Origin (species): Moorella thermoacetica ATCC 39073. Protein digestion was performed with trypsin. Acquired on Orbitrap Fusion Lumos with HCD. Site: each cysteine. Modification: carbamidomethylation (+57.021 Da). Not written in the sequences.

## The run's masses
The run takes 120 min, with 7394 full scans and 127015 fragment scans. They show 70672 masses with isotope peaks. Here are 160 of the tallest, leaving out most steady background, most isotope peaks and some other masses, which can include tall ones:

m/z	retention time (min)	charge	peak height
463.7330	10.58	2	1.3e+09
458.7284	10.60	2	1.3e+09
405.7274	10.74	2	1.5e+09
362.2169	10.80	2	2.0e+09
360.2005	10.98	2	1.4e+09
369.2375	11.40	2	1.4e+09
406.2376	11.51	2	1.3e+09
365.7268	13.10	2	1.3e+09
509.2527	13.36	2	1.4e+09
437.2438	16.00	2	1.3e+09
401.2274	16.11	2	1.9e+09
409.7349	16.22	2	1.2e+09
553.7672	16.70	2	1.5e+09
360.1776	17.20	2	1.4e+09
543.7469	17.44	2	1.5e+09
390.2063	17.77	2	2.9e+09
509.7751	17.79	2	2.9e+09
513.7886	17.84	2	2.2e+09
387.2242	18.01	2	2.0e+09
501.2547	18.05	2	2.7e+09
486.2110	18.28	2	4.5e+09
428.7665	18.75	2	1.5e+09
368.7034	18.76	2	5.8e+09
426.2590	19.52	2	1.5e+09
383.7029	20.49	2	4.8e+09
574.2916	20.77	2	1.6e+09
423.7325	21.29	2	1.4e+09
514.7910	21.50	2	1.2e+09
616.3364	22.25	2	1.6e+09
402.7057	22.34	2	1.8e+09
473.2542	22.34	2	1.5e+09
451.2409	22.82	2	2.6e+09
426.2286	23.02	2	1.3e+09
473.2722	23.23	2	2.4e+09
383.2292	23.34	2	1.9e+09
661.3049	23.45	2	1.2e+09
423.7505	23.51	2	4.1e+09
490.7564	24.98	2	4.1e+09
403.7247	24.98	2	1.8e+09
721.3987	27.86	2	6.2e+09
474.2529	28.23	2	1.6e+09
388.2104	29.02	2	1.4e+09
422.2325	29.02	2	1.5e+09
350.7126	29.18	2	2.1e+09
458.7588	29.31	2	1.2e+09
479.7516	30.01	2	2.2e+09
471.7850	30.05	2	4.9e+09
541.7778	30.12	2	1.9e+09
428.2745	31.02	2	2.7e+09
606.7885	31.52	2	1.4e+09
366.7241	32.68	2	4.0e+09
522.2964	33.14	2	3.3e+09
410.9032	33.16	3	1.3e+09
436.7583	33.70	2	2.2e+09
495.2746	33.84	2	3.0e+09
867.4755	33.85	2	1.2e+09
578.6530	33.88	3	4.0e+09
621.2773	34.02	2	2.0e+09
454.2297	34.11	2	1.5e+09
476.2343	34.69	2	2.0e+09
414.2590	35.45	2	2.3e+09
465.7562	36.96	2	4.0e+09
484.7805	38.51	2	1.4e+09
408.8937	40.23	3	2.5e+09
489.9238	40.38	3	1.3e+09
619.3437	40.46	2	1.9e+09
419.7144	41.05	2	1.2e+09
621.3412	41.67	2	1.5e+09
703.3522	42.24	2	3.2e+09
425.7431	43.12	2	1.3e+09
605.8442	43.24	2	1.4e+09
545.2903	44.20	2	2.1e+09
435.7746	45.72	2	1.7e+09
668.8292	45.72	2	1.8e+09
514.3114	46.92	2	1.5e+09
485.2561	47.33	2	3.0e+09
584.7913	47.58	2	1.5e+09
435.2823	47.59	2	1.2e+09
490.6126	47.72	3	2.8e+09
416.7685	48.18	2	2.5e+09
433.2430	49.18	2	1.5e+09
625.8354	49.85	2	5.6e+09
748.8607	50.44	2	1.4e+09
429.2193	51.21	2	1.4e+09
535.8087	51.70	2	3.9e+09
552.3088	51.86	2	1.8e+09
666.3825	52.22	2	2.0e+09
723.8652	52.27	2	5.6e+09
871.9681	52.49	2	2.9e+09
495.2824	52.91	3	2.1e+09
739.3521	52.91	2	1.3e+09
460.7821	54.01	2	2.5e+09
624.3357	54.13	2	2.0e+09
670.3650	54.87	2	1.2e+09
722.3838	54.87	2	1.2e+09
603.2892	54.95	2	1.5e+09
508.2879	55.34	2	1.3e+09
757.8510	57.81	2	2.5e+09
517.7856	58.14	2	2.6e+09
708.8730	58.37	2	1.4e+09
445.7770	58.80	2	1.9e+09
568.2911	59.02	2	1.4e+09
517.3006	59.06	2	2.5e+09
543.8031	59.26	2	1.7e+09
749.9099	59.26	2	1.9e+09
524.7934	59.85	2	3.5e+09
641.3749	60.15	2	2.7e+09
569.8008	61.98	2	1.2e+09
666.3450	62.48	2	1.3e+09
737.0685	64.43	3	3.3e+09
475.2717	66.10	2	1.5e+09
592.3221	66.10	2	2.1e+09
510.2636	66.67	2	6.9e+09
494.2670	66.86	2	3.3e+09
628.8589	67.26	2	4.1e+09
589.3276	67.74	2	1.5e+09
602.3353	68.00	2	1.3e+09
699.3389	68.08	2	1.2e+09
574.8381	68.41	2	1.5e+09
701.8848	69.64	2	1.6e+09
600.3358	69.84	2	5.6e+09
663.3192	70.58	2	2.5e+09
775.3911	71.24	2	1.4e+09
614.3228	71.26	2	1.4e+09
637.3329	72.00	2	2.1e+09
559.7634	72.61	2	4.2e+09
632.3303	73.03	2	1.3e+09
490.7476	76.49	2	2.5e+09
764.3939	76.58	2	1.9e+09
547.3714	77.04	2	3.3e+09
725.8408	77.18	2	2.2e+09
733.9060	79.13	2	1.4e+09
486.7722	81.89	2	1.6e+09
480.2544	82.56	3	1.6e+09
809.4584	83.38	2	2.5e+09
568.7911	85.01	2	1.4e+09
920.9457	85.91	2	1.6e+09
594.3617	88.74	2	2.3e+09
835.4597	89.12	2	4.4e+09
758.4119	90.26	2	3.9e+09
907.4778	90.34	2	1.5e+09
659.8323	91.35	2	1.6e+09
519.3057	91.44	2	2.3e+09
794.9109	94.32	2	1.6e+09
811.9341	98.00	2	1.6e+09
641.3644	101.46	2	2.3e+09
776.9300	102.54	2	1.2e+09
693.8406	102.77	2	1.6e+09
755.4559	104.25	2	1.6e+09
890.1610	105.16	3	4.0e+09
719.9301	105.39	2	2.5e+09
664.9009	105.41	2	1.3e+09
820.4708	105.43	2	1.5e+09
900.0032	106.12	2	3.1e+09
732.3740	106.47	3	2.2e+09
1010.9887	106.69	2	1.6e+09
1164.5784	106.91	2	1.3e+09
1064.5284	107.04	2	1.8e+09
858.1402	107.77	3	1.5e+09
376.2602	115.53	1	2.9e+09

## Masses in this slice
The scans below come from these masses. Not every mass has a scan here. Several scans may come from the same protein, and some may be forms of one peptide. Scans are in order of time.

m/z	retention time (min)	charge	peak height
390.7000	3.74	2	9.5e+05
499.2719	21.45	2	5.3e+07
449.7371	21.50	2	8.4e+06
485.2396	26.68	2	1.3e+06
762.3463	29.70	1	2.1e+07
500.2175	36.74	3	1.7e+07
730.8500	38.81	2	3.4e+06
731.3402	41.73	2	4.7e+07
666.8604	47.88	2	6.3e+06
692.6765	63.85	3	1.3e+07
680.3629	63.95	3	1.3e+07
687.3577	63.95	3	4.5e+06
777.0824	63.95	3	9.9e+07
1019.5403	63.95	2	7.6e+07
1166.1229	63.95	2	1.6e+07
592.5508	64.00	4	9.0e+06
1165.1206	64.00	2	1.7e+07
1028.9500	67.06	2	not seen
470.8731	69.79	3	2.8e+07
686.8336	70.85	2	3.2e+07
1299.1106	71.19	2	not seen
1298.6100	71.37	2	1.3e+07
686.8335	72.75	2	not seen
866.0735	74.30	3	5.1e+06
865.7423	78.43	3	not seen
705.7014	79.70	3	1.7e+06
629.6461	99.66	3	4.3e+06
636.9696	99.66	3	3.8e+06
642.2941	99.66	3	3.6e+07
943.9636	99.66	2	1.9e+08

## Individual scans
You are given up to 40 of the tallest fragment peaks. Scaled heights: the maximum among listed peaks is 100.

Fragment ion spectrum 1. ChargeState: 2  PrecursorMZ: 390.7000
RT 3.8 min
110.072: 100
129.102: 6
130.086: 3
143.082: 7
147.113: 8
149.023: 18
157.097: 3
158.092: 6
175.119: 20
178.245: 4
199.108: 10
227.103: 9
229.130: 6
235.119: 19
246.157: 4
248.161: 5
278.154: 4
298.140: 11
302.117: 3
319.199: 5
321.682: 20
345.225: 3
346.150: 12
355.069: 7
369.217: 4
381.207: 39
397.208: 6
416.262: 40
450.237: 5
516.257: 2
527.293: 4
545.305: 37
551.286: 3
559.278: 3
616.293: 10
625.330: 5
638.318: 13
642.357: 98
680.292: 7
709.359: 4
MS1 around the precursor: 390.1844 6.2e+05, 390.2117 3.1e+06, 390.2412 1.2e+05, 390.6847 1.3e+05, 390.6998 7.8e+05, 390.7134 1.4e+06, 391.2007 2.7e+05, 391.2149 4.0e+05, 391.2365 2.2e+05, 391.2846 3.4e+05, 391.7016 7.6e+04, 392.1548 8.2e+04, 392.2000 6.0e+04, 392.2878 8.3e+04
Assignment: AASTMATK
Match confidence: 90%
Fragment matches: 129.102 = y1-H2O, 130.086 = y1-NH3, 143.082 = b2, 147.113 = y1, 248.161 = y2, 319.199 = y3, 450.237 = y4, 551.286 = y5, 638.318 = y6, 709.359 = y7

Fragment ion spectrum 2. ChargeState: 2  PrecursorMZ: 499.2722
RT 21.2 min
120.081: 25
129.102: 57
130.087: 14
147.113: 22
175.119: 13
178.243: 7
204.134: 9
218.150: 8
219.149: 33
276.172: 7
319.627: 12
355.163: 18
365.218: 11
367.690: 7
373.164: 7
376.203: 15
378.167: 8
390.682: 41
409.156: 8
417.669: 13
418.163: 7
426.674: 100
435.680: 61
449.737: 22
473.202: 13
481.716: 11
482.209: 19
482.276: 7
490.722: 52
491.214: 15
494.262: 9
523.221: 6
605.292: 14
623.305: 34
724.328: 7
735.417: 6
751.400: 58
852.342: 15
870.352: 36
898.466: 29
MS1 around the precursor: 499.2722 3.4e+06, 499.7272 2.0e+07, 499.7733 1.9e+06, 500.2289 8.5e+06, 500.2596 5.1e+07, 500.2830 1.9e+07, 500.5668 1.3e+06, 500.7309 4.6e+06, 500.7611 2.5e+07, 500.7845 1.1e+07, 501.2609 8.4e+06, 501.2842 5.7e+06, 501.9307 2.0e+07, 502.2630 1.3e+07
Assignment: VFKEEFAK
Match confidence: 99%
Fragment matches: 120.081 = immonium F, 129.102 = y1-H2O, 130.087 = y1-NH3, 147.113 = y1, 218.150 = y2, 219.149 = a2, 365.218 = y3, 367.690 = y6-NH3²⁺, 376.203 = y6²⁺, 449.737 = y7²⁺, 494.262 = y4, 605.292 = y5-H2O, 623.305 = y5, 751.400 = y6, 898.466 = y7

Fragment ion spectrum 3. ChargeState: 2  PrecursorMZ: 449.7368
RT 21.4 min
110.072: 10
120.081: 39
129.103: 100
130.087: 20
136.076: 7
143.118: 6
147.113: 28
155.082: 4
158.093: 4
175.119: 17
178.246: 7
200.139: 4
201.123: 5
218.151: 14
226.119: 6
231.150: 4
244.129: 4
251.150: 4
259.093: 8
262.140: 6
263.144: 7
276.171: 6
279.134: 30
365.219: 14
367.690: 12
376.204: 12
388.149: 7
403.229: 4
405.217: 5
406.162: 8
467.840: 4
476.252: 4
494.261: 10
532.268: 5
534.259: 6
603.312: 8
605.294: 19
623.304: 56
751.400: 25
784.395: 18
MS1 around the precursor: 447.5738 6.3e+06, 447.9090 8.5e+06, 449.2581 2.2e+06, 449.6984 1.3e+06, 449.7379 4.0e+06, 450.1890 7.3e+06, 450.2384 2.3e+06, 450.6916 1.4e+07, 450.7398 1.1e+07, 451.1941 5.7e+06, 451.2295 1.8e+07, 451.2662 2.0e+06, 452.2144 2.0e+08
Against scan 2, the neutral mass is about 99.07 Da lighter. Recurring here: scan 2's y1, y2, y3, y4, y5, y6 and y6²⁺.
Assignment: FKEEFAK
Match confidence: 99%
Fragment matches: 120.081 = immonium F, 129.103 = y1-H2O, 130.087 = y1-NH3, 147.113 = y1, 200.139 = y2-H2O, 201.123 = y2-NH3, 218.151 = y2, 259.093 = internal EE, 276.171 = b2, 365.219 = y3, 367.690 = y6-NH3²⁺, 376.204 = y6²⁺, 388.149 = internal EEF-H2O, 405.217 = b3, 406.162 = internal EEF, 476.252 = y4-H2O, 494.261 = y4, 534.259 = b4, 605.294 = y5-H2O, 623.304 = y5, 751.400 = y6

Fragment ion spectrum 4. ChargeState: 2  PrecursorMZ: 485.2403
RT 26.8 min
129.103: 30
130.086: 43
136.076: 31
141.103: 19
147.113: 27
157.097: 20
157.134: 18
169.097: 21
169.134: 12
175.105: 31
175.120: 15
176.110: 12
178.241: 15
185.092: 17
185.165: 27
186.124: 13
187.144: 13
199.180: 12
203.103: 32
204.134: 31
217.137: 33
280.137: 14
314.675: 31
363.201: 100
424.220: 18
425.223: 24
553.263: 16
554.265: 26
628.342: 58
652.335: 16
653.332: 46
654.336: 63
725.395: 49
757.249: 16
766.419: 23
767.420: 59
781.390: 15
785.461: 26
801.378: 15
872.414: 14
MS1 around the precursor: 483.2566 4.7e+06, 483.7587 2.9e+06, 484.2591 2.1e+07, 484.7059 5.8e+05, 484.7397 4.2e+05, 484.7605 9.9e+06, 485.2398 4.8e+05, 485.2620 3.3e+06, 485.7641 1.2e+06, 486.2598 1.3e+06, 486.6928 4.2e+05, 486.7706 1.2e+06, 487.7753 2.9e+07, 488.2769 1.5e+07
Assignment: PAYYGDVGK
Match confidence: 98%
Fragment matches: 129.103 = y1-H2O, 130.086 = y1-NH3, 136.076 = immonium Y, 141.103 = a2, 147.113 = y1, 169.097 = b2, 186.124 = y2-H2O, 204.134 = y2, 801.378 = y7, 872.414 = y8

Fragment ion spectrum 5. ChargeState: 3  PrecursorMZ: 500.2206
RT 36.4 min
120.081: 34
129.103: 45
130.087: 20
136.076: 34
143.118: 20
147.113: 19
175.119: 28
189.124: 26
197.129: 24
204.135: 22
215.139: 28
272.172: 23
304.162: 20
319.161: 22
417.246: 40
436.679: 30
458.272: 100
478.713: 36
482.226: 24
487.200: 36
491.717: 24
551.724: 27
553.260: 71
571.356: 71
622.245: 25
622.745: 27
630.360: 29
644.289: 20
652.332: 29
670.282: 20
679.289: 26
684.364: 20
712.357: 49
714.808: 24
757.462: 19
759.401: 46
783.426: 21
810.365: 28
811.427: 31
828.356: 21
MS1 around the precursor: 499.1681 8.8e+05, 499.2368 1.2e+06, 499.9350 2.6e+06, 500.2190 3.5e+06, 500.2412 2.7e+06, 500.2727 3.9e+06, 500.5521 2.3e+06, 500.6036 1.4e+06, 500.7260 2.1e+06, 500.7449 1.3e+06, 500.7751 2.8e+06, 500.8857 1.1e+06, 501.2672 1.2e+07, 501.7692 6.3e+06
Assignment: AAIIYSNSDEYSK + a potassium ion in place of a proton (+37.956 Da) (site open)
Match confidence: 40%
Fragment matches: 129.103 = y1-H2O, 130.087 = y1-NH3, 136.076 = immonium Y, 147.113 = y1, 622.245 = y10²⁺, 622.745 = y10²⁺+i, 670.282 = y11-NH3²⁺

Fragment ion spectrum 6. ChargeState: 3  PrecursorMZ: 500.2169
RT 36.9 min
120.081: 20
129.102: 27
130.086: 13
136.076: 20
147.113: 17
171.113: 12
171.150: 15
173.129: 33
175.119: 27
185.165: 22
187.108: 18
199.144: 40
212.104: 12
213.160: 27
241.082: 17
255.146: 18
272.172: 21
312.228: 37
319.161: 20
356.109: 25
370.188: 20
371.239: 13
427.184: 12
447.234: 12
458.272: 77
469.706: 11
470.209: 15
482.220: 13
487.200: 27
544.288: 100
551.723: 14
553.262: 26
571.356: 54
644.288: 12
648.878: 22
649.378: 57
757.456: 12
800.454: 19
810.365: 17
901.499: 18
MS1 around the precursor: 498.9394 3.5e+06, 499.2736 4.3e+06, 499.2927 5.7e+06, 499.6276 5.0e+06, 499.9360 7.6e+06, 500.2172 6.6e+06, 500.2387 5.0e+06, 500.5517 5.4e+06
Assignment: AAIIYSNSDEYSK with a calcium ion in place of two protons (+37.947 Da); the site is not settled
Match confidence: 40%
Fragment matches: 129.102 = y1-H2O, 130.086 = y1-NH3, 136.076 = immonium Y, 147.113 = y1

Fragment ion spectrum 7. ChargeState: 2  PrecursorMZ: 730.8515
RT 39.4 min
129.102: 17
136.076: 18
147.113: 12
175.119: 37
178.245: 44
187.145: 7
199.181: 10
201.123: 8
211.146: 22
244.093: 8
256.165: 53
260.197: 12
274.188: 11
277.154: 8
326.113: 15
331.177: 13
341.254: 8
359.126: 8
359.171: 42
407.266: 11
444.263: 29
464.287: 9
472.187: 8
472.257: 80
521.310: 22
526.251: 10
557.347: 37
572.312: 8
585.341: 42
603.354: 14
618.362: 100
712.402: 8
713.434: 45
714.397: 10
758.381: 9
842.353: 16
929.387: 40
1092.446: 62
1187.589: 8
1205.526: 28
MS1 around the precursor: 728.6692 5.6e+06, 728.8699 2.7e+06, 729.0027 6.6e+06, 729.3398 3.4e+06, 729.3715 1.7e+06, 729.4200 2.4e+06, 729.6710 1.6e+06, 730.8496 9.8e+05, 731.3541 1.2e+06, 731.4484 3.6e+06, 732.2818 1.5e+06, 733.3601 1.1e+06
Assignment: AAIIYSNSDEYSK
Match confidence: 99%
Fragment matches: 129.102 = y1-H2O, 136.076 = immonium Y, 147.113 = y1, 256.165 = b3, 526.251 = y4, 842.353 = y7, 929.387 = y8, 1092.446 = y9, 1205.526 = y10

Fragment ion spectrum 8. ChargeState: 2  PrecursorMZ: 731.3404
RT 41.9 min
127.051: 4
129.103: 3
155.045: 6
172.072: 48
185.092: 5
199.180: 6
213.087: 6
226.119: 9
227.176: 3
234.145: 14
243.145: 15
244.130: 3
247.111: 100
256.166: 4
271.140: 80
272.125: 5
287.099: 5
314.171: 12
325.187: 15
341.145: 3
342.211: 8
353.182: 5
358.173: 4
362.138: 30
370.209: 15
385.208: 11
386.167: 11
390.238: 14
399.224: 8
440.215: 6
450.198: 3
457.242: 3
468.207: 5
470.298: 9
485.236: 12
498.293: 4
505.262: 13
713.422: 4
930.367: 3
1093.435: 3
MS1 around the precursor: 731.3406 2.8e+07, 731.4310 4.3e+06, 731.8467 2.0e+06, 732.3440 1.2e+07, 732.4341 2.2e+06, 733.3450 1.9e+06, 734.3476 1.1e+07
Assignment: AAIIYSN(+0.98)SDEYSK
Match confidence: 40%
Fragment matches: 129.103 = y1-H2O, 234.145 = y2, 256.166 = b3, 930.367 = y8, 1093.435 = y9

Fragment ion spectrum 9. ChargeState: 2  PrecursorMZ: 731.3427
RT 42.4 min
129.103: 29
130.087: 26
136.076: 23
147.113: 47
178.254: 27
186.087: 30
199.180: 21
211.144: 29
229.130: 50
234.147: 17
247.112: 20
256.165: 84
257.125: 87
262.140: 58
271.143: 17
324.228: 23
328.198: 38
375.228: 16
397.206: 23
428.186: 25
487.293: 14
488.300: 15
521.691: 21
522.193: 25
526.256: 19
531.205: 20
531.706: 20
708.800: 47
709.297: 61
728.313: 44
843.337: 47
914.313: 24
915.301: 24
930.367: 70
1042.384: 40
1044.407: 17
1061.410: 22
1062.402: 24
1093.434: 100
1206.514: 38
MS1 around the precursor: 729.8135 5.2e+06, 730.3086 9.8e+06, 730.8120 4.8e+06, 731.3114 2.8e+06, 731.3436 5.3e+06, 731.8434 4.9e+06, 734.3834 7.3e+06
Compared with scan 7, this peptide measures about 0.98 Da heavier. Shared peaks include scan 7's b3, y1 and y4. Moved by the same mass: scan 7's y7 to 843.337, y8 to 930.367, y9 to 1093.434, y10 to 1206.514.
Assignment: AAIIYSN(+0.98)SDEYSK
Match confidence: 99%
Fragment matches: 129.103 = y1-H2O, 130.087 = y1-NH3, 136.076 = immonium Y, 147.113 = y1, 234.147 = y2, 256.165 = b3, 397.206 = y3, 526.256 = y4, 728.313 = y6, 843.337 = y7, 930.367 = y8, 1093.434 = y9, 1206.514 = y10

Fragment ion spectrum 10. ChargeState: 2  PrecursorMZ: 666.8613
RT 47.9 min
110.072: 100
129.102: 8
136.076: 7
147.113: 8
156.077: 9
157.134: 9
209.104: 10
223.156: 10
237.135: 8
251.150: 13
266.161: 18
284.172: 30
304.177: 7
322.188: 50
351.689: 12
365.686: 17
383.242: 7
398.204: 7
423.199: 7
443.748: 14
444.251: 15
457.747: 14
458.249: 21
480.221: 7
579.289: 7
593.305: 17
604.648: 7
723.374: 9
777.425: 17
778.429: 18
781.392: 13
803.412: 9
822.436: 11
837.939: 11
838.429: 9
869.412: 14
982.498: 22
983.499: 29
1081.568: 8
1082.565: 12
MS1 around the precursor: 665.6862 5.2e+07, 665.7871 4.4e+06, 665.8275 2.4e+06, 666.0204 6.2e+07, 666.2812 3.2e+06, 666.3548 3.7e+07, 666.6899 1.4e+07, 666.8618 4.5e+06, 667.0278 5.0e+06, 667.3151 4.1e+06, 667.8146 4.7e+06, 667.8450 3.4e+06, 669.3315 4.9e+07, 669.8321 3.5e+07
Assignment: PTQAIVGAEFATK
Match confidence: 80%
Fragment matches: 129.102 = y1-H2O, 147.113 = y1, 398.204 = b4, 723.374 = y7, 822.436 = y8

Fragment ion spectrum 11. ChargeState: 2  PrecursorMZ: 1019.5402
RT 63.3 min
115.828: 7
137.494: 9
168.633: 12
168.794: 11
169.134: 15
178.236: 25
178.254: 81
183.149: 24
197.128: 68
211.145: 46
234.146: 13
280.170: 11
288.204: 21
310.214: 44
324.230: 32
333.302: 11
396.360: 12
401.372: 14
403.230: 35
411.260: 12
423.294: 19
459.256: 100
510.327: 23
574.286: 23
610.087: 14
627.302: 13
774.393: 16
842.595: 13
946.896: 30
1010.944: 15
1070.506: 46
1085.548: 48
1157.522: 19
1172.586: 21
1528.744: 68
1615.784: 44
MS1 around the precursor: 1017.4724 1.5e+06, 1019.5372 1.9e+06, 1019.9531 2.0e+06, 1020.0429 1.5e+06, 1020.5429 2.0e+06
Assignment: VPIISPSATSPDVTVDPQSK
Match confidence: 99%
Fragment matches: 169.134 = a2, 183.149 = internal PI-CO, 197.128 = b2, 211.145 = internal PI, 234.146 = y2, 310.214 = b3, 324.230 = internal PII, 411.260 = internal PIIS, 423.294 = b4, 459.256 = y4, 510.327 = b5, 574.286 = y5, 627.302 = internal PDVTVD, 774.393 = y7, 1085.548 = y10, 1172.586 = y11, 1528.744 = y15, 1615.784 = y16

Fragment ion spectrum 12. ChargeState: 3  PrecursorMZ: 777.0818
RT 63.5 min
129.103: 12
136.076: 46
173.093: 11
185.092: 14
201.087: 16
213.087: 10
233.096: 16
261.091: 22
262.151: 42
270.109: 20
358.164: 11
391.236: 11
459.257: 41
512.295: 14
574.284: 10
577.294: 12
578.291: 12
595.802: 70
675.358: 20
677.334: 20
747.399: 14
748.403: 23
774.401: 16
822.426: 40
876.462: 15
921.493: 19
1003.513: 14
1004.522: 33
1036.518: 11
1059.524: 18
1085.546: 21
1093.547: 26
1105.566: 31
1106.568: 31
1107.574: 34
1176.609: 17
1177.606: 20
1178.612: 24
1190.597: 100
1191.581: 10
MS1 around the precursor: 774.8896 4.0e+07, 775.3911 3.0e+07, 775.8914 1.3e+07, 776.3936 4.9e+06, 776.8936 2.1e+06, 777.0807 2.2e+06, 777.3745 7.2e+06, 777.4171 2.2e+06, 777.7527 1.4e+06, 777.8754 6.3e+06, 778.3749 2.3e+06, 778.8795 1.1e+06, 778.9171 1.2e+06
Compared with scan 11, the neutral mass is about 291.16 Da heavier. The peaks in common include scan 11's y4, y5, y7 and y10.
Assignment: YKVPIISPSATSPDVTVDPQSK
Match confidence: 90%
Fragment matches: 129.103 = y1-H2O, 136.076 = immonium Y, 173.093 = y3-NH3²⁺, 391.236 = b3, 459.257 = y4, 574.284 = y5, 774.401 = y7, 1085.546 = y10

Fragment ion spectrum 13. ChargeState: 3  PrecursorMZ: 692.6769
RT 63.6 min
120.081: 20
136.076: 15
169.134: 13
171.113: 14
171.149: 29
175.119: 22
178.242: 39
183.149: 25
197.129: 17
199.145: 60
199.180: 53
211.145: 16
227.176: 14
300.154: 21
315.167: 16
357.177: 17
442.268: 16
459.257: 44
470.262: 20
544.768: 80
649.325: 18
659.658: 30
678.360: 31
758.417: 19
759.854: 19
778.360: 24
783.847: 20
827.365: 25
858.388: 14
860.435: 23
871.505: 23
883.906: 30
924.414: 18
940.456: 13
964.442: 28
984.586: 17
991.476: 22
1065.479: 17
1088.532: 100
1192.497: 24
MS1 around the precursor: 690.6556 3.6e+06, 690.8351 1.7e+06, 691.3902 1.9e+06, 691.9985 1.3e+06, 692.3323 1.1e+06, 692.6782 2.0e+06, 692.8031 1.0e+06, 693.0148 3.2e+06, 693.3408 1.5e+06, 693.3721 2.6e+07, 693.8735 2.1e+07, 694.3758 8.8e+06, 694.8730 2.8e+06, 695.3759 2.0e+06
Assignment: not identified

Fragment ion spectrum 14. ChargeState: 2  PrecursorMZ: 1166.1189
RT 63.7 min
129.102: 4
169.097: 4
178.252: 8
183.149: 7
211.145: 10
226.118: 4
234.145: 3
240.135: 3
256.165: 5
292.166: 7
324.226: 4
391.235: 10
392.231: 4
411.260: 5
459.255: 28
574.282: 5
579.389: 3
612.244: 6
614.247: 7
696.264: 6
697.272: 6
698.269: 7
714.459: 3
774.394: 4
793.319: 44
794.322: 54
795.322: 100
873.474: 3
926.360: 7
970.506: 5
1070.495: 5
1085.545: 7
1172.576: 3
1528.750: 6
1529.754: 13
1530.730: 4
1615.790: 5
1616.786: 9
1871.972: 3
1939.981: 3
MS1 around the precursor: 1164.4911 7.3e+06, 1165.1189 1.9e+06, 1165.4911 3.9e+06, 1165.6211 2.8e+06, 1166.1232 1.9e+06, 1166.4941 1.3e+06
Assignment: YKVPIISPSATSPDVTVDPQSK isolated at M+2
Match confidence: 99%
Fragment matches: 129.102 = y1-H2O, 234.145 = y2, 292.166 = b2, 391.235 = b3, 459.255 = y4, 574.282 = y5, 714.459 = b6, 774.394 = y7, 873.474 = y8, 1085.545 = y10, 1172.576 = y11, 1528.750 = y15, 1529.754 = y15+i, 1615.790 = y16, 1616.786 = y16+i

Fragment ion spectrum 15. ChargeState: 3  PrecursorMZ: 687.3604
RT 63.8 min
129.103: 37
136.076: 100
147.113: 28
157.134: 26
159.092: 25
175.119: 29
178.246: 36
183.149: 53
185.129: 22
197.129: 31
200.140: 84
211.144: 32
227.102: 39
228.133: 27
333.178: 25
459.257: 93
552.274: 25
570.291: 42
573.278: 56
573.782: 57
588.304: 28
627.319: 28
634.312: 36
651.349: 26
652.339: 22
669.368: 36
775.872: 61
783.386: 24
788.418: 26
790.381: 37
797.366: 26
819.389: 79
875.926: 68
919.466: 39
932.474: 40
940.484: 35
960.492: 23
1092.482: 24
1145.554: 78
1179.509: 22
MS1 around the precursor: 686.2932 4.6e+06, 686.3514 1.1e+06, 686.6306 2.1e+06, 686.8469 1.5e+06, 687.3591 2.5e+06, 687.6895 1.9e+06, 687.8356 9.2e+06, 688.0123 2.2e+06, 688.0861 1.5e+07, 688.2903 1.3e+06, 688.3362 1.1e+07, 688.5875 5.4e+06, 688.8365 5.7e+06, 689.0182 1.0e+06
Assignment: VPIISPSATSPDVTVDPQSK, carrying a sodium ion in place of a proton (+21.982 Da) at an undetermined site
Match confidence: 40%
Fragment matches: 129.103 = y1-H2O, 147.113 = y1, 197.129 = b2, 459.257 = y4, 775.872 = y15²⁺, 819.389 = y16²⁺, 875.926 = y17²⁺, 932.474 = y18²⁺

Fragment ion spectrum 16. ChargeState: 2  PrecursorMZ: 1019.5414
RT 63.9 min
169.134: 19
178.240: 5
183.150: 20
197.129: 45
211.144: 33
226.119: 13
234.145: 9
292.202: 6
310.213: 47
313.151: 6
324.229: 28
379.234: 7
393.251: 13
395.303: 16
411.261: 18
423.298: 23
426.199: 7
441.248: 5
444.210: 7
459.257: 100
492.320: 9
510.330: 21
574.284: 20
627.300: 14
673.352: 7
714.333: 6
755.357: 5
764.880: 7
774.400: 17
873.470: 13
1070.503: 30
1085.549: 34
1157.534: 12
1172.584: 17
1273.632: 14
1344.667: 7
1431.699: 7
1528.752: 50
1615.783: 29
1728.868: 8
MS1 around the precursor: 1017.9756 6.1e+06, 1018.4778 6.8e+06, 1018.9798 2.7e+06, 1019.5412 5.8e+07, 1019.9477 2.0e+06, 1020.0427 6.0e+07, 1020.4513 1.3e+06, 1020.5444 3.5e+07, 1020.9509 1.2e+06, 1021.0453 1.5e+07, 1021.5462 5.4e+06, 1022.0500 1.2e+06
Same precursor as scan 11. Recurring here: that scan's y2, y4, y5, y7, y10, y11, y15 and y16.
Assignment: VPIISPSATSPDVTVDPQSK
Match confidence: 99%
Fragment matches: 169.134 = a2, 183.150 = internal PI-CO, 197.129 = b2, 211.144 = internal PI, 226.119 = internal PQ, 234.145 = y2, 292.202 = b3-H2O, 310.213 = b3, 313.151 = internal PQS, 324.229 = internal PII, 395.303 = a4, 411.261 = internal PIIS, 423.298 = b4, 441.248 = y4-H2O, 444.210 = internal PSATS, 459.257 = y4, 492.320 = b5-H2O, 510.330 = b5, 574.284 = y5, 627.300 = internal PDVTVD, 673.352 = y6, 764.880 = y15²⁺, 774.400 = y7, 873.470 = y8, 1085.549 = y10, 1172.584 = y11, 1273.632 = y12, 1344.667 = y13, 1431.699 = y14, 1528.752 = y15, 1615.783 = y16, 1728.868 = y17

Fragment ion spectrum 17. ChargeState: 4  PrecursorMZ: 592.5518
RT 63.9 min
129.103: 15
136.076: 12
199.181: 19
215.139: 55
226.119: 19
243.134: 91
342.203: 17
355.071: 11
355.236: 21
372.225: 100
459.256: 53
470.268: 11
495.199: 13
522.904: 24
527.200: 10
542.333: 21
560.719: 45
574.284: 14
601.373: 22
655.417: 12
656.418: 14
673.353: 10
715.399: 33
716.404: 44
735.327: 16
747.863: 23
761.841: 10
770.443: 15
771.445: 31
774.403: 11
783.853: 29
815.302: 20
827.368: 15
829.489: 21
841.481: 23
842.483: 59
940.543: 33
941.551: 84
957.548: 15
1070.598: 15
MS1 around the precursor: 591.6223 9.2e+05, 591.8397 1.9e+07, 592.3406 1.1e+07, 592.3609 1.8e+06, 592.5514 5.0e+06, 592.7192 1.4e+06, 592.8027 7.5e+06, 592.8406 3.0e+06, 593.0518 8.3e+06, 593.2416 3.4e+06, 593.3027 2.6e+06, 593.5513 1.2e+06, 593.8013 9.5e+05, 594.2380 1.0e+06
Assignment: YKVPIISPSATSPDVTVDPQSK with a potassium ion in place of a proton (+37.956 Da) (unlocalised)
Match confidence: 40%
Fragment matches: 129.103 = y1-H2O, 136.076 = immonium Y, 459.256 = y4, 470.268 = b4-H2O, 574.284 = y5, 601.373 = b5, 673.353 = y6, 735.327 = y14²⁺, 747.863 = b14²⁺, 774.403 = y7, 783.853 = y15²⁺, 827.368 = y16²⁺

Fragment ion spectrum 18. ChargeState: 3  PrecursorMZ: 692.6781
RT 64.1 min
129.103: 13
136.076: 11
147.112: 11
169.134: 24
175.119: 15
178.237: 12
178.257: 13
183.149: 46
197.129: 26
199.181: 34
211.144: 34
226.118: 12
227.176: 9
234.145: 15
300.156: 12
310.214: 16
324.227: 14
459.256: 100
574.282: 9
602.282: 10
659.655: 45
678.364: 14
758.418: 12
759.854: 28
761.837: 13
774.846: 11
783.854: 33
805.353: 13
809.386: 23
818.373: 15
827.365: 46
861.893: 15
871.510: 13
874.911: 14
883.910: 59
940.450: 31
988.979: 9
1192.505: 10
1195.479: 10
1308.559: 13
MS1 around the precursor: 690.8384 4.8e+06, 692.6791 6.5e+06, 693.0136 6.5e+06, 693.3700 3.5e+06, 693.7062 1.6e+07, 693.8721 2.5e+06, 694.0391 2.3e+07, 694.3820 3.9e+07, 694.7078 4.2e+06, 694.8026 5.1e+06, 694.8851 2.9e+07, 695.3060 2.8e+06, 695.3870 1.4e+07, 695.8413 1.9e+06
Assignment: VPIISPSATSPDVTVDPQSK, carrying a calcium ion in place of two protons (+37.947 Da) at an undetermined site
Match confidence: 40%
Fragment matches: 129.103 = y1-H2O, 147.112 = y1, 169.134 = a2, 183.149 = internal PI-CO, 197.129 = b2, 199.181 = internal II-CO, 211.144 = internal PI, 226.118 = internal PQ, 227.176 = internal II, 234.145 = y2, 310.214 = b3, 324.227 = internal PII, 459.256 = y4, 574.282 = y5, 659.655 = y19³⁺, 774.846 = y15-H2O²⁺, 783.854 = y15²⁺, 818.373 = y16-H2O²⁺, 827.365 = y16²⁺, 874.911 = y17-H2O²⁺, 883.910 = y17²⁺, 940.450 = y18²⁺, 988.979 = y19²⁺, 1192.505 = y11-H2O

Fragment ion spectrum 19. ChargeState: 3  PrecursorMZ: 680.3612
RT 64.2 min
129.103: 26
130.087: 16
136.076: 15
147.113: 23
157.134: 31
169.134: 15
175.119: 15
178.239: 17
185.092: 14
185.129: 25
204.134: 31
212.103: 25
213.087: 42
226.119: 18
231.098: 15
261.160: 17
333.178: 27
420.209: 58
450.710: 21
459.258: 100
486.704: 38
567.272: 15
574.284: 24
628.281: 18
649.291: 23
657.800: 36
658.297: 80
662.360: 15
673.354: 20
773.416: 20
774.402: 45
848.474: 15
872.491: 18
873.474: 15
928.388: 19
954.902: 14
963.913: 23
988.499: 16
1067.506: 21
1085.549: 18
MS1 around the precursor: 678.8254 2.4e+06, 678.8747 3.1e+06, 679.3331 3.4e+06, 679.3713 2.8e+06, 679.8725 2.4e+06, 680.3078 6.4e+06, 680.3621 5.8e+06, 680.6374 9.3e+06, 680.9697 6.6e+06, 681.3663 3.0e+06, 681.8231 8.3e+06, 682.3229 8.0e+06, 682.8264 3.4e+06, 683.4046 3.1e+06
Assignment: VPIISPSATSPDVTVDPQSK isolated at M+1
Match confidence: 90%
Fragment matches: 129.103 = y1-H2O, 130.087 = y1-NH3, 147.113 = y1, 169.134 = a2, 459.258 = y4, 574.284 = y5, 673.354 = y6, 774.402 = y7, 873.474 = y8, 988.499 = y9, 1085.549 = y10

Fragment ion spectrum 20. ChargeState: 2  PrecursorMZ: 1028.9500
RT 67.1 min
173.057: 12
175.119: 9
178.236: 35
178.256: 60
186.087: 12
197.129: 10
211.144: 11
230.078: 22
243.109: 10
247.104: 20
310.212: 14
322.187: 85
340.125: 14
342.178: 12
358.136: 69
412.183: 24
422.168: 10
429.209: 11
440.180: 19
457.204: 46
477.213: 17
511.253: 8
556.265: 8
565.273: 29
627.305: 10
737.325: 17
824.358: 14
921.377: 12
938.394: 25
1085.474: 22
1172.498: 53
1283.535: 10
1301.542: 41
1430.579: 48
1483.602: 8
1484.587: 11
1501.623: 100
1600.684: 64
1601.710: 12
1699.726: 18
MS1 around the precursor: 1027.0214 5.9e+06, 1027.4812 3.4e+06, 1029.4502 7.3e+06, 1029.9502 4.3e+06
Assignment: DGGQVVAEESFNSGDQDFR
Match confidence: 99%
Fragment matches: 173.057 = b2, 175.119 = y1, 186.087 = internal GQ, 230.078 = b3, 243.109 = internal GGQ, 322.187 = y2, 340.125 = b4-H2O, 342.178 = internal GGQV, 358.136 = b4, 429.209 = a5, 440.180 = b5-NH3, 457.204 = b5, 556.265 = b6, 565.273 = y4, 627.305 = b7, 737.325 = y6, 824.358 = y7, 921.377 = y8-NH3, 938.394 = y8, 1085.474 = y9, 1172.498 = y10, 1283.535 = y11-H2O, 1301.542 = y11, 1430.579 = y12, 1483.602 = y13-H2O, 1484.587 = y13-NH3, 1501.623 = y13, 1600.684 = y14

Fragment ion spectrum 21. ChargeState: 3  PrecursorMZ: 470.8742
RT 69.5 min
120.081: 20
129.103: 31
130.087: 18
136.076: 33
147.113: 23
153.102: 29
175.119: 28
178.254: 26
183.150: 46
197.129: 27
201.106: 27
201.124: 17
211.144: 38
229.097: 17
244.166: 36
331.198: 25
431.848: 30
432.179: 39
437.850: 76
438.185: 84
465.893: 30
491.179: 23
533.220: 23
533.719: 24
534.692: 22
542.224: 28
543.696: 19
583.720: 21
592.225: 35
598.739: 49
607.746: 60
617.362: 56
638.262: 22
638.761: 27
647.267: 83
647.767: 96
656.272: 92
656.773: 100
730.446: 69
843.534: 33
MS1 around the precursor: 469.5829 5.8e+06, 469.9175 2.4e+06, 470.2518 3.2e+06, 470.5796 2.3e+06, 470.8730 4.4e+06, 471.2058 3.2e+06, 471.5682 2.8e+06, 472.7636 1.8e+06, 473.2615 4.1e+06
Assignment: VPMLGADGWDSPK + a calcium ion in place of two protons (+37.947 Da) (site open)
Match confidence: 90%
Fragment matches: 129.103 = y1-H2O, 130.087 = y1-NH3, 147.113 = y1, 197.129 = b2, 244.166 = y2, 331.198 = y3, 437.850 = y12³⁺, 438.185 = y12³⁺+i, 533.220 = y10-H2O²⁺, 533.719 = y10-H2O²⁺+i, 542.224 = y10²⁺, 598.739 = y11-H2O²⁺, 607.746 = y11²⁺, 647.267 = y12-H2O²⁺, 647.767 = y12-H2O²⁺+i, 656.272 = y12²⁺, 656.773 = y12²⁺+i

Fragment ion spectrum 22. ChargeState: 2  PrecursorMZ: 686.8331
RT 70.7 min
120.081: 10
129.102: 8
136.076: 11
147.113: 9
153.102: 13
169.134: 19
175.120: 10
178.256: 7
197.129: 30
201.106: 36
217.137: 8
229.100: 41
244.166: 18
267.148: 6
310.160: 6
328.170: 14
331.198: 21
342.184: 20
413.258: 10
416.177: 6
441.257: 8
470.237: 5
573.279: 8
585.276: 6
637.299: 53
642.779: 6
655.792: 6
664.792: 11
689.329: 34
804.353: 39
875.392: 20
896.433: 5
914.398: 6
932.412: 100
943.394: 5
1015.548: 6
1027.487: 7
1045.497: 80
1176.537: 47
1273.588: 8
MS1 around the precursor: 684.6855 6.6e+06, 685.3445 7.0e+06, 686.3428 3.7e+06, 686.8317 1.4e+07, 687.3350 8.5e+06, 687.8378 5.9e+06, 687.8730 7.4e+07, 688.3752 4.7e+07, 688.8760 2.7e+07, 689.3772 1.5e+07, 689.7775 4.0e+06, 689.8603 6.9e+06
Against scan 21, the neutral mass is about 37.95 Da lighter. The peaks in common include scan 21's b2, y1, y2 and y3. Shifted by that mass, divided by the ion's charge: scan 21's y12²⁺ to 637.299.
Assignment: VPMLGADGWDSPK
Match confidence: 99%
Fragment matches: 129.102 = y1-H2O, 147.113 = y1, 169.134 = a2, 197.129 = b2, 201.106 = internal PM-CO, 229.100 = internal PM, 244.166 = y2, 310.160 = b3-H2O, 328.170 = b3, 331.198 = y3, 342.184 = internal PML, 413.258 = a4, 441.257 = b4, 637.299 = y12²⁺, 689.329 = y6, 804.353 = y7, 875.392 = y8, 914.398 = y9-H2O, 932.412 = y9, 1027.487 = y10-H2O, 1045.497 = y10, 1176.537 = y11, 1273.588 = y12

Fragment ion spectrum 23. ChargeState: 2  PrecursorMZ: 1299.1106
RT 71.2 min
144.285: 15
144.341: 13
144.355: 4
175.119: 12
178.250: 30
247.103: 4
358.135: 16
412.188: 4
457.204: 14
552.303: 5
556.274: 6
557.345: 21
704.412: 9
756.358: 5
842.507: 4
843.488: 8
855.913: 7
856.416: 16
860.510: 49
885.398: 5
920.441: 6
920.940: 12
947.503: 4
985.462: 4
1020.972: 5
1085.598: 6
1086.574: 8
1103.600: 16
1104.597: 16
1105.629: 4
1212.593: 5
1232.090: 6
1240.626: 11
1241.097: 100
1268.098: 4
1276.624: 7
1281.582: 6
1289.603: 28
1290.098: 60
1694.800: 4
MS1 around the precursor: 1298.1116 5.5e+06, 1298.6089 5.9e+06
Assignment: DGGQVVAEESFN(+0.98)SGDQDFRPALTR isolated at M+1
Match confidence: 50%
Other candidates: DGGQVVAEESFNSGDQDFRPALTR isolated at M+2 35%
Deamidation and a 13C precursor both add about 1 Da.
Fragment matches (best match): 175.119 = y1, 358.135 = b4, 457.204 = b5, 556.274 = b6, 557.345 = y5, 756.358 = b8, 842.507 = y7-H2O, 843.488 = y7-NH3, 856.416 = y15²⁺, 860.510 = y7, 885.398 = b9, 920.940 = y16²⁺, 985.462 = y17²⁺, 1020.972 = y18²⁺, 1085.598 = y9-H2O, 1086.574 = y9-NH3, 1103.600 = y9, 1104.597 = y9+i, 1212.593 = y22²⁺, 1232.090 = y23-H2O²⁺, 1241.097 = y23²⁺, 1289.603 = p-H2O²⁺, 1290.098 = p-NH3²⁺, 1694.800 = y15-NH3

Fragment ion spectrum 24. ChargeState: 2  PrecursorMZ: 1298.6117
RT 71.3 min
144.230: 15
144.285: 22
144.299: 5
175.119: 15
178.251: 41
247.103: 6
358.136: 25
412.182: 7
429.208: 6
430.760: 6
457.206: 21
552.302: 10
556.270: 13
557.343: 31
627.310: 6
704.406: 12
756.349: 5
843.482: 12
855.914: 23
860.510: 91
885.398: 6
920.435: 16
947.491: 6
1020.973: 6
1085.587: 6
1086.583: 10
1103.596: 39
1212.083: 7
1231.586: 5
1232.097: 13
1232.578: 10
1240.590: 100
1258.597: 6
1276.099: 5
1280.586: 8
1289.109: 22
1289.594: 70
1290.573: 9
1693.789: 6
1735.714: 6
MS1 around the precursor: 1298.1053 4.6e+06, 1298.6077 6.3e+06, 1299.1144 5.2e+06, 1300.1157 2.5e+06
Assignment: DGGQVVAEESFNSGDQDFRPALTR isolated at M+1
Match confidence: 99%
Fragment matches: 175.119 = y1, 358.136 = b4, 429.208 = a5, 457.206 = b5, 556.270 = b6, 557.343 = y5, 627.310 = b7, 756.349 = b8, 843.482 = y7-NH3, 855.914 = y15²⁺, 860.510 = y7, 885.398 = b9, 920.435 = y16²⁺, 1085.587 = y9-H2O, 1086.583 = y9-NH3, 1103.596 = y9, 1212.083 = y22²⁺, 1231.586 = y23-H2O²⁺, 1232.097 = y23-NH3²⁺, 1240.590 = y23²⁺, 1258.597 = y11-NH3, 1289.109 = p-H2O²⁺, 1289.594 = p-NH3²⁺, 1693.789 = y15-NH3, 1735.714 = b17

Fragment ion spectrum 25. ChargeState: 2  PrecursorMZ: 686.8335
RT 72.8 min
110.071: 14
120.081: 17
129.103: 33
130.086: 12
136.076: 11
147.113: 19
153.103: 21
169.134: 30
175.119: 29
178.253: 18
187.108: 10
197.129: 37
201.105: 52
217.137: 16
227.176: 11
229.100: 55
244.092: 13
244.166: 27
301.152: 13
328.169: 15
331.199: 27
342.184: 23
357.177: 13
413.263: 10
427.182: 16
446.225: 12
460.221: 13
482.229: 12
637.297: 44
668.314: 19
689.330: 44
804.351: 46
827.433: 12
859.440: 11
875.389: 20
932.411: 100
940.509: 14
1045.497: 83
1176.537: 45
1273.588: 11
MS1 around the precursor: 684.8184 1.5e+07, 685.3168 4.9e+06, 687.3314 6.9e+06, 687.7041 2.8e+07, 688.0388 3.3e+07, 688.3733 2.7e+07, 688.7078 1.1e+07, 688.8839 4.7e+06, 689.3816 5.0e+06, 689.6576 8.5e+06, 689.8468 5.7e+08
Same precursor as scan 22, but 2 min later. Recurring here: that scan's y6, y7, y8, y9, y10, y11, y12 and y12²⁺.
Assignment: VPMLGADGWDSPK
Match confidence: 99%
Fragment matches: 129.103 = y1-H2O, 130.086 = y1-NH3, 147.113 = y1, 169.134 = a2, 197.129 = b2, 201.105 = internal PM-CO, 229.100 = internal PM, 244.092 = internal GAD, 244.166 = y2, 328.169 = b3, 331.199 = y3, 342.184 = internal PML, 357.177 = internal LGAD, 446.225 = y4, 637.297 = y12²⁺, 689.330 = y6, 804.351 = y7, 875.389 = y8, 932.411 = y9, 1045.497 = y10, 1176.537 = y11, 1273.588 = y12

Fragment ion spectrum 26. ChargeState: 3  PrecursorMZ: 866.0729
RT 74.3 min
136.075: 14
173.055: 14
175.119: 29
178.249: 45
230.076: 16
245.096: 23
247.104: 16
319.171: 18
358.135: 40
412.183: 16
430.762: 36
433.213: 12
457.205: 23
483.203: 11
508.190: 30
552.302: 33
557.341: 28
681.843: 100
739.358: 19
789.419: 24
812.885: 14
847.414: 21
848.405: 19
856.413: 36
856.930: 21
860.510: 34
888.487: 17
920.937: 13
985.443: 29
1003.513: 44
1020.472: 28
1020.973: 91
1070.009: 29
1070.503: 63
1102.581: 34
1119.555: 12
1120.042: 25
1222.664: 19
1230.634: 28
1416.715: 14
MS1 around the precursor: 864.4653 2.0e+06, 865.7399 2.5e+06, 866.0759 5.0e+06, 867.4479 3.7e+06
Compared with scan 20, the neutral mass is about 539.31 Da heavier. Recurring here: scan 20's b2, b3, b4, b5 and y1.
Assignment: DGGQVVAEESFN(+0.98)SGDQDFRPALTR
Match confidence: 98%
Fragment matches: 173.055 = b2, 175.119 = y1, 230.076 = b3, 358.135 = b4, 430.762 = y7²⁺, 457.205 = b5, 552.302 = y9²⁺, 557.341 = y5, 681.843 = y12²⁺, 739.358 = y13²⁺, 812.885 = y14²⁺, 847.414 = y15-H2O²⁺, 856.413 = y15²⁺, 860.510 = y7, 920.937 = y16²⁺, 985.443 = y17²⁺, 1020.973 = y18²⁺, 1070.503 = y19²⁺, 1120.042 = y20²⁺

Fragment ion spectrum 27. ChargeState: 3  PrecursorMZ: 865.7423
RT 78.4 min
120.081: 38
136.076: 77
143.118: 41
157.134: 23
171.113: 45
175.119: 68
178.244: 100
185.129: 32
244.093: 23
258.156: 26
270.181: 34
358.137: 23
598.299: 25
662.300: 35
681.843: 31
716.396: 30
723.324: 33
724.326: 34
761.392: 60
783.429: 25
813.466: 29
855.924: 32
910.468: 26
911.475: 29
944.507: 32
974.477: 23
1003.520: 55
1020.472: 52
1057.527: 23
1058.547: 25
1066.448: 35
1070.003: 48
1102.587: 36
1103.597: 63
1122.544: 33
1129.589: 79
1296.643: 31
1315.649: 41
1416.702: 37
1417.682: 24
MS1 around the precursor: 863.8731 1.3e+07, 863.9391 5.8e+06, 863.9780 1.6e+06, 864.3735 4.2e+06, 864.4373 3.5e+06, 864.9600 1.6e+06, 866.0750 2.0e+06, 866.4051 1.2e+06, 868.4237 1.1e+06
Against scan 26, this peptide measures about 0.99 Da lighter. Recurring here: that scan's b4, y1 and y12²⁺. Moved by the same mass, divided by the ion's charge: scan 26's y18²⁺ to 1020.472, y19²⁺ to 1070.003.
Assignment: DGGQVVAEESFNSGDQDFRPALTR
Match confidence: 90%
Fragment matches: 120.081 = immonium F, 175.119 = y1, 258.156 = y2-H2O, 270.181 = internal VVA, 358.137 = b4, 681.843 = y12²⁺, 1020.472 = y18²⁺, 1070.003 = y19²⁺, 1103.597 = y9
Probable second peptide in the scan: LAETGEGQDLAEVLER, charge 2, m/z 865.43; its peaks: 185.129 = b2, 716.396 = y6, 944.507 = y8, 1129.589 = y10, 1315.649 = y12, 1416.702 = y13

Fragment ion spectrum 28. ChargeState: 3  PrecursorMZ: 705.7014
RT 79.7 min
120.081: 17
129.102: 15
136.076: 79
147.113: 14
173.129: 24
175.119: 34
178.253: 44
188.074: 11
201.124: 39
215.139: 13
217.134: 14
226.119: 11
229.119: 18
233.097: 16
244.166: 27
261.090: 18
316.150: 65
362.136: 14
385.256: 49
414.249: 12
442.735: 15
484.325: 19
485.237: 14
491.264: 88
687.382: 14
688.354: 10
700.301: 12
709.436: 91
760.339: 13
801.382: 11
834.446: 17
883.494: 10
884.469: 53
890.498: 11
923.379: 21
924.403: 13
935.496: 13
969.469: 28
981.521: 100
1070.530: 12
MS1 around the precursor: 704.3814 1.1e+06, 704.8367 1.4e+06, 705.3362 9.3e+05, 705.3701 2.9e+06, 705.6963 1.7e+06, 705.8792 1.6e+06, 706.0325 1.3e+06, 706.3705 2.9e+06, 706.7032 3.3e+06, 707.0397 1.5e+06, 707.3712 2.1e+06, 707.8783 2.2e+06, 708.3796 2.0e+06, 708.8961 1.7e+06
Assignment: VKDAGADLIYVPAYYGDVGK isolated at M+1
Match confidence: 50%
Fragment matches: 129.102 = y1-H2O, 136.076 = immonium Y, 147.113 = y1, 485.237 = y9²⁺, 801.382 = y7, 883.494 = b9, 969.469 = y9

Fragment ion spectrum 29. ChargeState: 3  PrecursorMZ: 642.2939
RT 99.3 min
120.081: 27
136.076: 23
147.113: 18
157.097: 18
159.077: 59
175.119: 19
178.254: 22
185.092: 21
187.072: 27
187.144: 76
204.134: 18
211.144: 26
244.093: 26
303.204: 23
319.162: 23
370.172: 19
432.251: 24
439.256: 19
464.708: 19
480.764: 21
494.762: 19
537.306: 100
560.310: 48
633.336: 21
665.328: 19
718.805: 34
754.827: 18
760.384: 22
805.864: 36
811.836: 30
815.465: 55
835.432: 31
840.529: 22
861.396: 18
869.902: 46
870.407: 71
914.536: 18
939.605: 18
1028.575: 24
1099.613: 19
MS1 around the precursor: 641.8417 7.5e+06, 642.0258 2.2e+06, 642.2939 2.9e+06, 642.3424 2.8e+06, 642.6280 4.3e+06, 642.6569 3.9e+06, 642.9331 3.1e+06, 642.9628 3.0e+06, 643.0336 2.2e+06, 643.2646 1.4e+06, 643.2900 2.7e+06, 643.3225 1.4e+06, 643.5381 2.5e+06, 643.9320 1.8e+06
Assignment: no confident match

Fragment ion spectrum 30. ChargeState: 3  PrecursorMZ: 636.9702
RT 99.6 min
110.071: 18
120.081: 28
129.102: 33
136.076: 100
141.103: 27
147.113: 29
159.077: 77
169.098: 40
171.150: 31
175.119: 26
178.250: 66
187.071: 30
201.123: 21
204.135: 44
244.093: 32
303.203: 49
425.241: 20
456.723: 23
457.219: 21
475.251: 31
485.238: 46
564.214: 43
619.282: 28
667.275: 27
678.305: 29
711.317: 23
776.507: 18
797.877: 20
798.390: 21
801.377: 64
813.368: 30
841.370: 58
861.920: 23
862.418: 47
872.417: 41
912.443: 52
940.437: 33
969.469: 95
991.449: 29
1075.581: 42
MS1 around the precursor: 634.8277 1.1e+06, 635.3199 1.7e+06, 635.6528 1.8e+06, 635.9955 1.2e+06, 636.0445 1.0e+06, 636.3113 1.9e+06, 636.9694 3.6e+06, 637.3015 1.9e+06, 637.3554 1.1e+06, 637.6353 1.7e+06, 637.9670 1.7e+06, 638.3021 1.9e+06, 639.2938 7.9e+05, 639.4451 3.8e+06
Against scan 4, the neutral mass is about 939.42 Da heavier. Shared peaks include scan 4's y1, y2, y7 and y8.
Assignment: DAGADLIYVPAYYGDVGK + a sodium ion in place of a proton (+21.982 Da) (site open)
Match confidence: 90%
Fragment matches: 129.102 = y1-H2O, 136.076 = immonium Y, 141.103 = internal PA-CO, 147.113 = y1, 159.077 = a2, 169.098 = internal PA, 187.071 = b2, 204.135 = y2, 244.093 = b3, 303.203 = y3, 475.251 = y5, 485.238 = y9²⁺, 667.275 = internal PAYYGD, 678.305 = b7, 801.377 = y7, 841.370 = b8, 861.920 = y16²⁺, 862.418 = y16²⁺+i, 872.417 = y8, 912.443 = a9, 940.437 = b9, 969.469 = y9

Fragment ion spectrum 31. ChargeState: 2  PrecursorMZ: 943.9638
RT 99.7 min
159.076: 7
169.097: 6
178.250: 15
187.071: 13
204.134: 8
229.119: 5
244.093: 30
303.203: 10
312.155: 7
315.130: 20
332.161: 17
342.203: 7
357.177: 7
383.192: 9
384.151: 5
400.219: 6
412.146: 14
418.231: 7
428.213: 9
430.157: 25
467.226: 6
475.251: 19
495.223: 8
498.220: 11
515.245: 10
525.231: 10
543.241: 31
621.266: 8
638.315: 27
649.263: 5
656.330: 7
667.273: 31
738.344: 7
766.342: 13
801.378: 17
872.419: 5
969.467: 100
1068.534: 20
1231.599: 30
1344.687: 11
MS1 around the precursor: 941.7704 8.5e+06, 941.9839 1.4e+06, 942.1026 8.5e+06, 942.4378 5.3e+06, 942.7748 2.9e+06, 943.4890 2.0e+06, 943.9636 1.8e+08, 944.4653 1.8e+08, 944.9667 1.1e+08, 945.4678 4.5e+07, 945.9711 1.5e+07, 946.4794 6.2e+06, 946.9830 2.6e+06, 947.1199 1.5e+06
Relative to scan 30, the neutral mass is about 21.98 Da lighter. Recurring here: scan 30's b2, b3, y2, y3, y5, y7, y8 and y9. Shifted by that mass: scan 30's b7 to 656.330.
Assignment: DAGADLIYVPAYYGDVGK
Match confidence: 99%
Fragment matches: 159.076 = a2, 169.097 = internal PA, 187.071 = b2, 204.134 = y2, 229.119 = internal DL, 244.093 = b3, 303.203 = y3, 315.130 = b4, 332.161 = internal PAY, 342.203 = internal DLI, 357.177 = internal GADL, 400.219 = y4-H2O, 412.146 = b5-H2O, 418.231 = y4, 430.157 = b5, 475.251 = y5, 495.223 = internal PAYY, 515.245 = a6, 525.231 = b6-H2O, 543.241 = b6, 638.315 = y6, 656.330 = b7, 667.273 = internal PAYYGD, 801.378 = y7, 872.419 = y8, 969.467 = y9, 1068.534 = y10, 1231.599 = y11, 1344.687 = y12

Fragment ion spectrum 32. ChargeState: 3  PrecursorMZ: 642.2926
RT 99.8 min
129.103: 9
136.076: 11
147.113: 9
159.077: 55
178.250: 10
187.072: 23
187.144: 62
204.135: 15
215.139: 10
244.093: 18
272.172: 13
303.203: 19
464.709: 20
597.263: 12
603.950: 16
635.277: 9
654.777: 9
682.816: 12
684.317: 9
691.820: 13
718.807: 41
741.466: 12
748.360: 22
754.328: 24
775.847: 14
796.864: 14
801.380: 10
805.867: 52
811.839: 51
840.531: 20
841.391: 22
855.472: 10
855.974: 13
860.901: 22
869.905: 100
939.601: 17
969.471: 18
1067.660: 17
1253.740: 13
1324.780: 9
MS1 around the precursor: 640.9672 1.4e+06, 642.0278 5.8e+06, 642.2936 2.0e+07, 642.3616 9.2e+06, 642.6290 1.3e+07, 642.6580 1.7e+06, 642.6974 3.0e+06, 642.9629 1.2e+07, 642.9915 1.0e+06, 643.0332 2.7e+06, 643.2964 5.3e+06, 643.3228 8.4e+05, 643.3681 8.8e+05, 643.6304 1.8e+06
Assignment: unassigned

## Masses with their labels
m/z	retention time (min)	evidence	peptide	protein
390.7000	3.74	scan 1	AASTMATK	Amino acid/amide ABC transporter substrate-binding protein, HAAT family (Q2RFK5)
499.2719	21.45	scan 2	VFKEEFAK	Amino acid/amide ABC transporter substrate-binding protein, HAAT family (Q2RFK5)
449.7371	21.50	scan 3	FKEEFAK	Amino acid/amide ABC transporter substrate-binding protein, HAAT family (Q2RFK5)
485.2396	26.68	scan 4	PAYYGDVGK	Amino acid/amide ABC transporter substrate-binding protein, HAAT family (Q2RFK5)
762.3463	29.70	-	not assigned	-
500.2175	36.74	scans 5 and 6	AAIIYSNSDEYSK with a calcium ion in place of two protons (+37.947 Da) (unlocalised) (only a guess)	Amino acid/amide ABC transporter substrate-binding protein, HAAT family (Q2RFK5), if the peptide is right
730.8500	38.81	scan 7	AAIIYSNSDEYSK	Amino acid/amide ABC transporter substrate-binding protein, HAAT family (Q2RFK5)
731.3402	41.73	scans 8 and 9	AAIIYSN(+0.98)SDEYSK	Amino acid/amide ABC transporter substrate-binding protein, HAAT family (Q2RFK5)
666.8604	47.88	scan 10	PTQAIVGAEFATK (uncertain)	Amino acid/amide ABC transporter substrate-binding protein, HAAT family (Q2RFK5), if the peptide is right
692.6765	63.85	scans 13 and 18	VPIISPSATSPDVTVDPQSK with a calcium ion in place of two protons (+37.947 Da); the site is not settled (only a guess)	Amino acid/amide ABC transporter substrate-binding protein, HAAT family (Q2RFK5), if the peptide is right
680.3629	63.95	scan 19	VPIISPSATSPDVTVDPQSK isolated at M+1	Amino acid/amide ABC transporter substrate-binding protein, HAAT family (Q2RFK5)
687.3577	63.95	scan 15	VPIISPSATSPDVTVDPQSK with a sodium ion in place of a proton (+21.982 Da) (unlocalised) (only a guess)	Amino acid/amide ABC transporter substrate-binding protein, HAAT family (Q2RFK5), if the peptide is right
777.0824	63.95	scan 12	YKVPIISPSATSPDVTVDPQSK	Amino acid/amide ABC transporter substrate-binding protein, HAAT family (Q2RFK5)
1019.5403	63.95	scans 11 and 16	VPIISPSATSPDVTVDPQSK	Amino acid/amide ABC transporter substrate-binding protein, HAAT family (Q2RFK5)
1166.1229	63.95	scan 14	YKVPIISPSATSPDVTVDPQSK isolated at M+2	Amino acid/amide ABC transporter substrate-binding protein, HAAT family (Q2RFK5)
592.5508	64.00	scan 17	YKVPIISPSATSPDVTVDPQSK, carrying a potassium ion in place of a proton (+37.956 Da) at an undetermined site (only a guess)	Amino acid/amide ABC transporter substrate-binding protein, HAAT family (Q2RFK5), if the peptide is right
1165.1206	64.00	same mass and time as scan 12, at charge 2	YKVPIISPSATSPDVTVDPQSK	Amino acid/amide ABC transporter substrate-binding protein, HAAT family (Q2RFK5)
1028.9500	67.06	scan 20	DGGQVVAEESFNSGDQDFR	Amino acid/amide ABC transporter substrate-binding protein, HAAT family (Q2RFK5)
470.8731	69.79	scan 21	VPMLGADGWDSPK and a calcium ion in place of two protons (+37.947 Da), position not fixed by the fragments	Amino acid/amide ABC transporter substrate-binding protein, HAAT family (Q2RFK5)
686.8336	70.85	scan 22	VPMLGADGWDSPK	Amino acid/amide ABC transporter substrate-binding protein, HAAT family (Q2RFK5)
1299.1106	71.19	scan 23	DGGQVVAEESFN(+0.98)SGDQDFRPALTR isolated at M+1 (uncertain)	Amino acid/amide ABC transporter substrate-binding protein, HAAT family (Q2RFK5)
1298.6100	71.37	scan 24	DGGQVVAEESFNSGDQDFRPALTR isolated at M+1	Amino acid/amide ABC transporter substrate-binding protein, HAAT family (Q2RFK5)
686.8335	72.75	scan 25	VPMLGADGWDSPK	Amino acid/amide ABC transporter substrate-binding protein, HAAT family (Q2RFK5)
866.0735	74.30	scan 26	DGGQVVAEESFN(+0.98)SGDQDFRPALTR	Amino acid/amide ABC transporter substrate-binding protein, HAAT family (Q2RFK5)
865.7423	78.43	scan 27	DGGQVVAEESFNSGDQDFRPALTR	Amino acid/amide ABC transporter substrate-binding protein, HAAT family (Q2RFK5)
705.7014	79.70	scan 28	VKDAGADLIYVPAYYGDVGK isolated at M+1 (uncertain)	Amino acid/amide ABC transporter substrate-binding protein, HAAT family (Q2RFK5), if the peptide is right
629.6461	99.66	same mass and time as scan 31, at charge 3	DAGADLIYVPAYYGDVGK	Amino acid/amide ABC transporter substrate-binding protein, HAAT family (Q2RFK5)
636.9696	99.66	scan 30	DAGADLIYVPAYYGDVGK, carrying a sodium ion in place of a proton (+21.982 Da) at an undetermined site	Amino acid/amide ABC transporter substrate-binding protein, HAAT family (Q2RFK5)
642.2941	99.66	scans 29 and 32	not assigned	-
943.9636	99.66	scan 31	DAGADLIYVPAYYGDVGK	Amino acid/amide ABC transporter substrate-binding protein, HAAT family (Q2RFK5)

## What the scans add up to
- Scans 1, 2, 3, 4, 7, 9, 11, 12, 14, 16, 19, 20, 21, 22, 23, 24, 25, 26, 27, 30 and 31: 11 peptides of Amino acid/amide ABC transporter substrate-binding protein, HAAT family (Moth_2502, Q2RFK5). These scans cover residues 125-154, 187-199, 204-235, 238-255 and 267-279 of its 399 residues. Scans 5, 6, 8, 10, 15, 17, 18 and 28 may belong here too.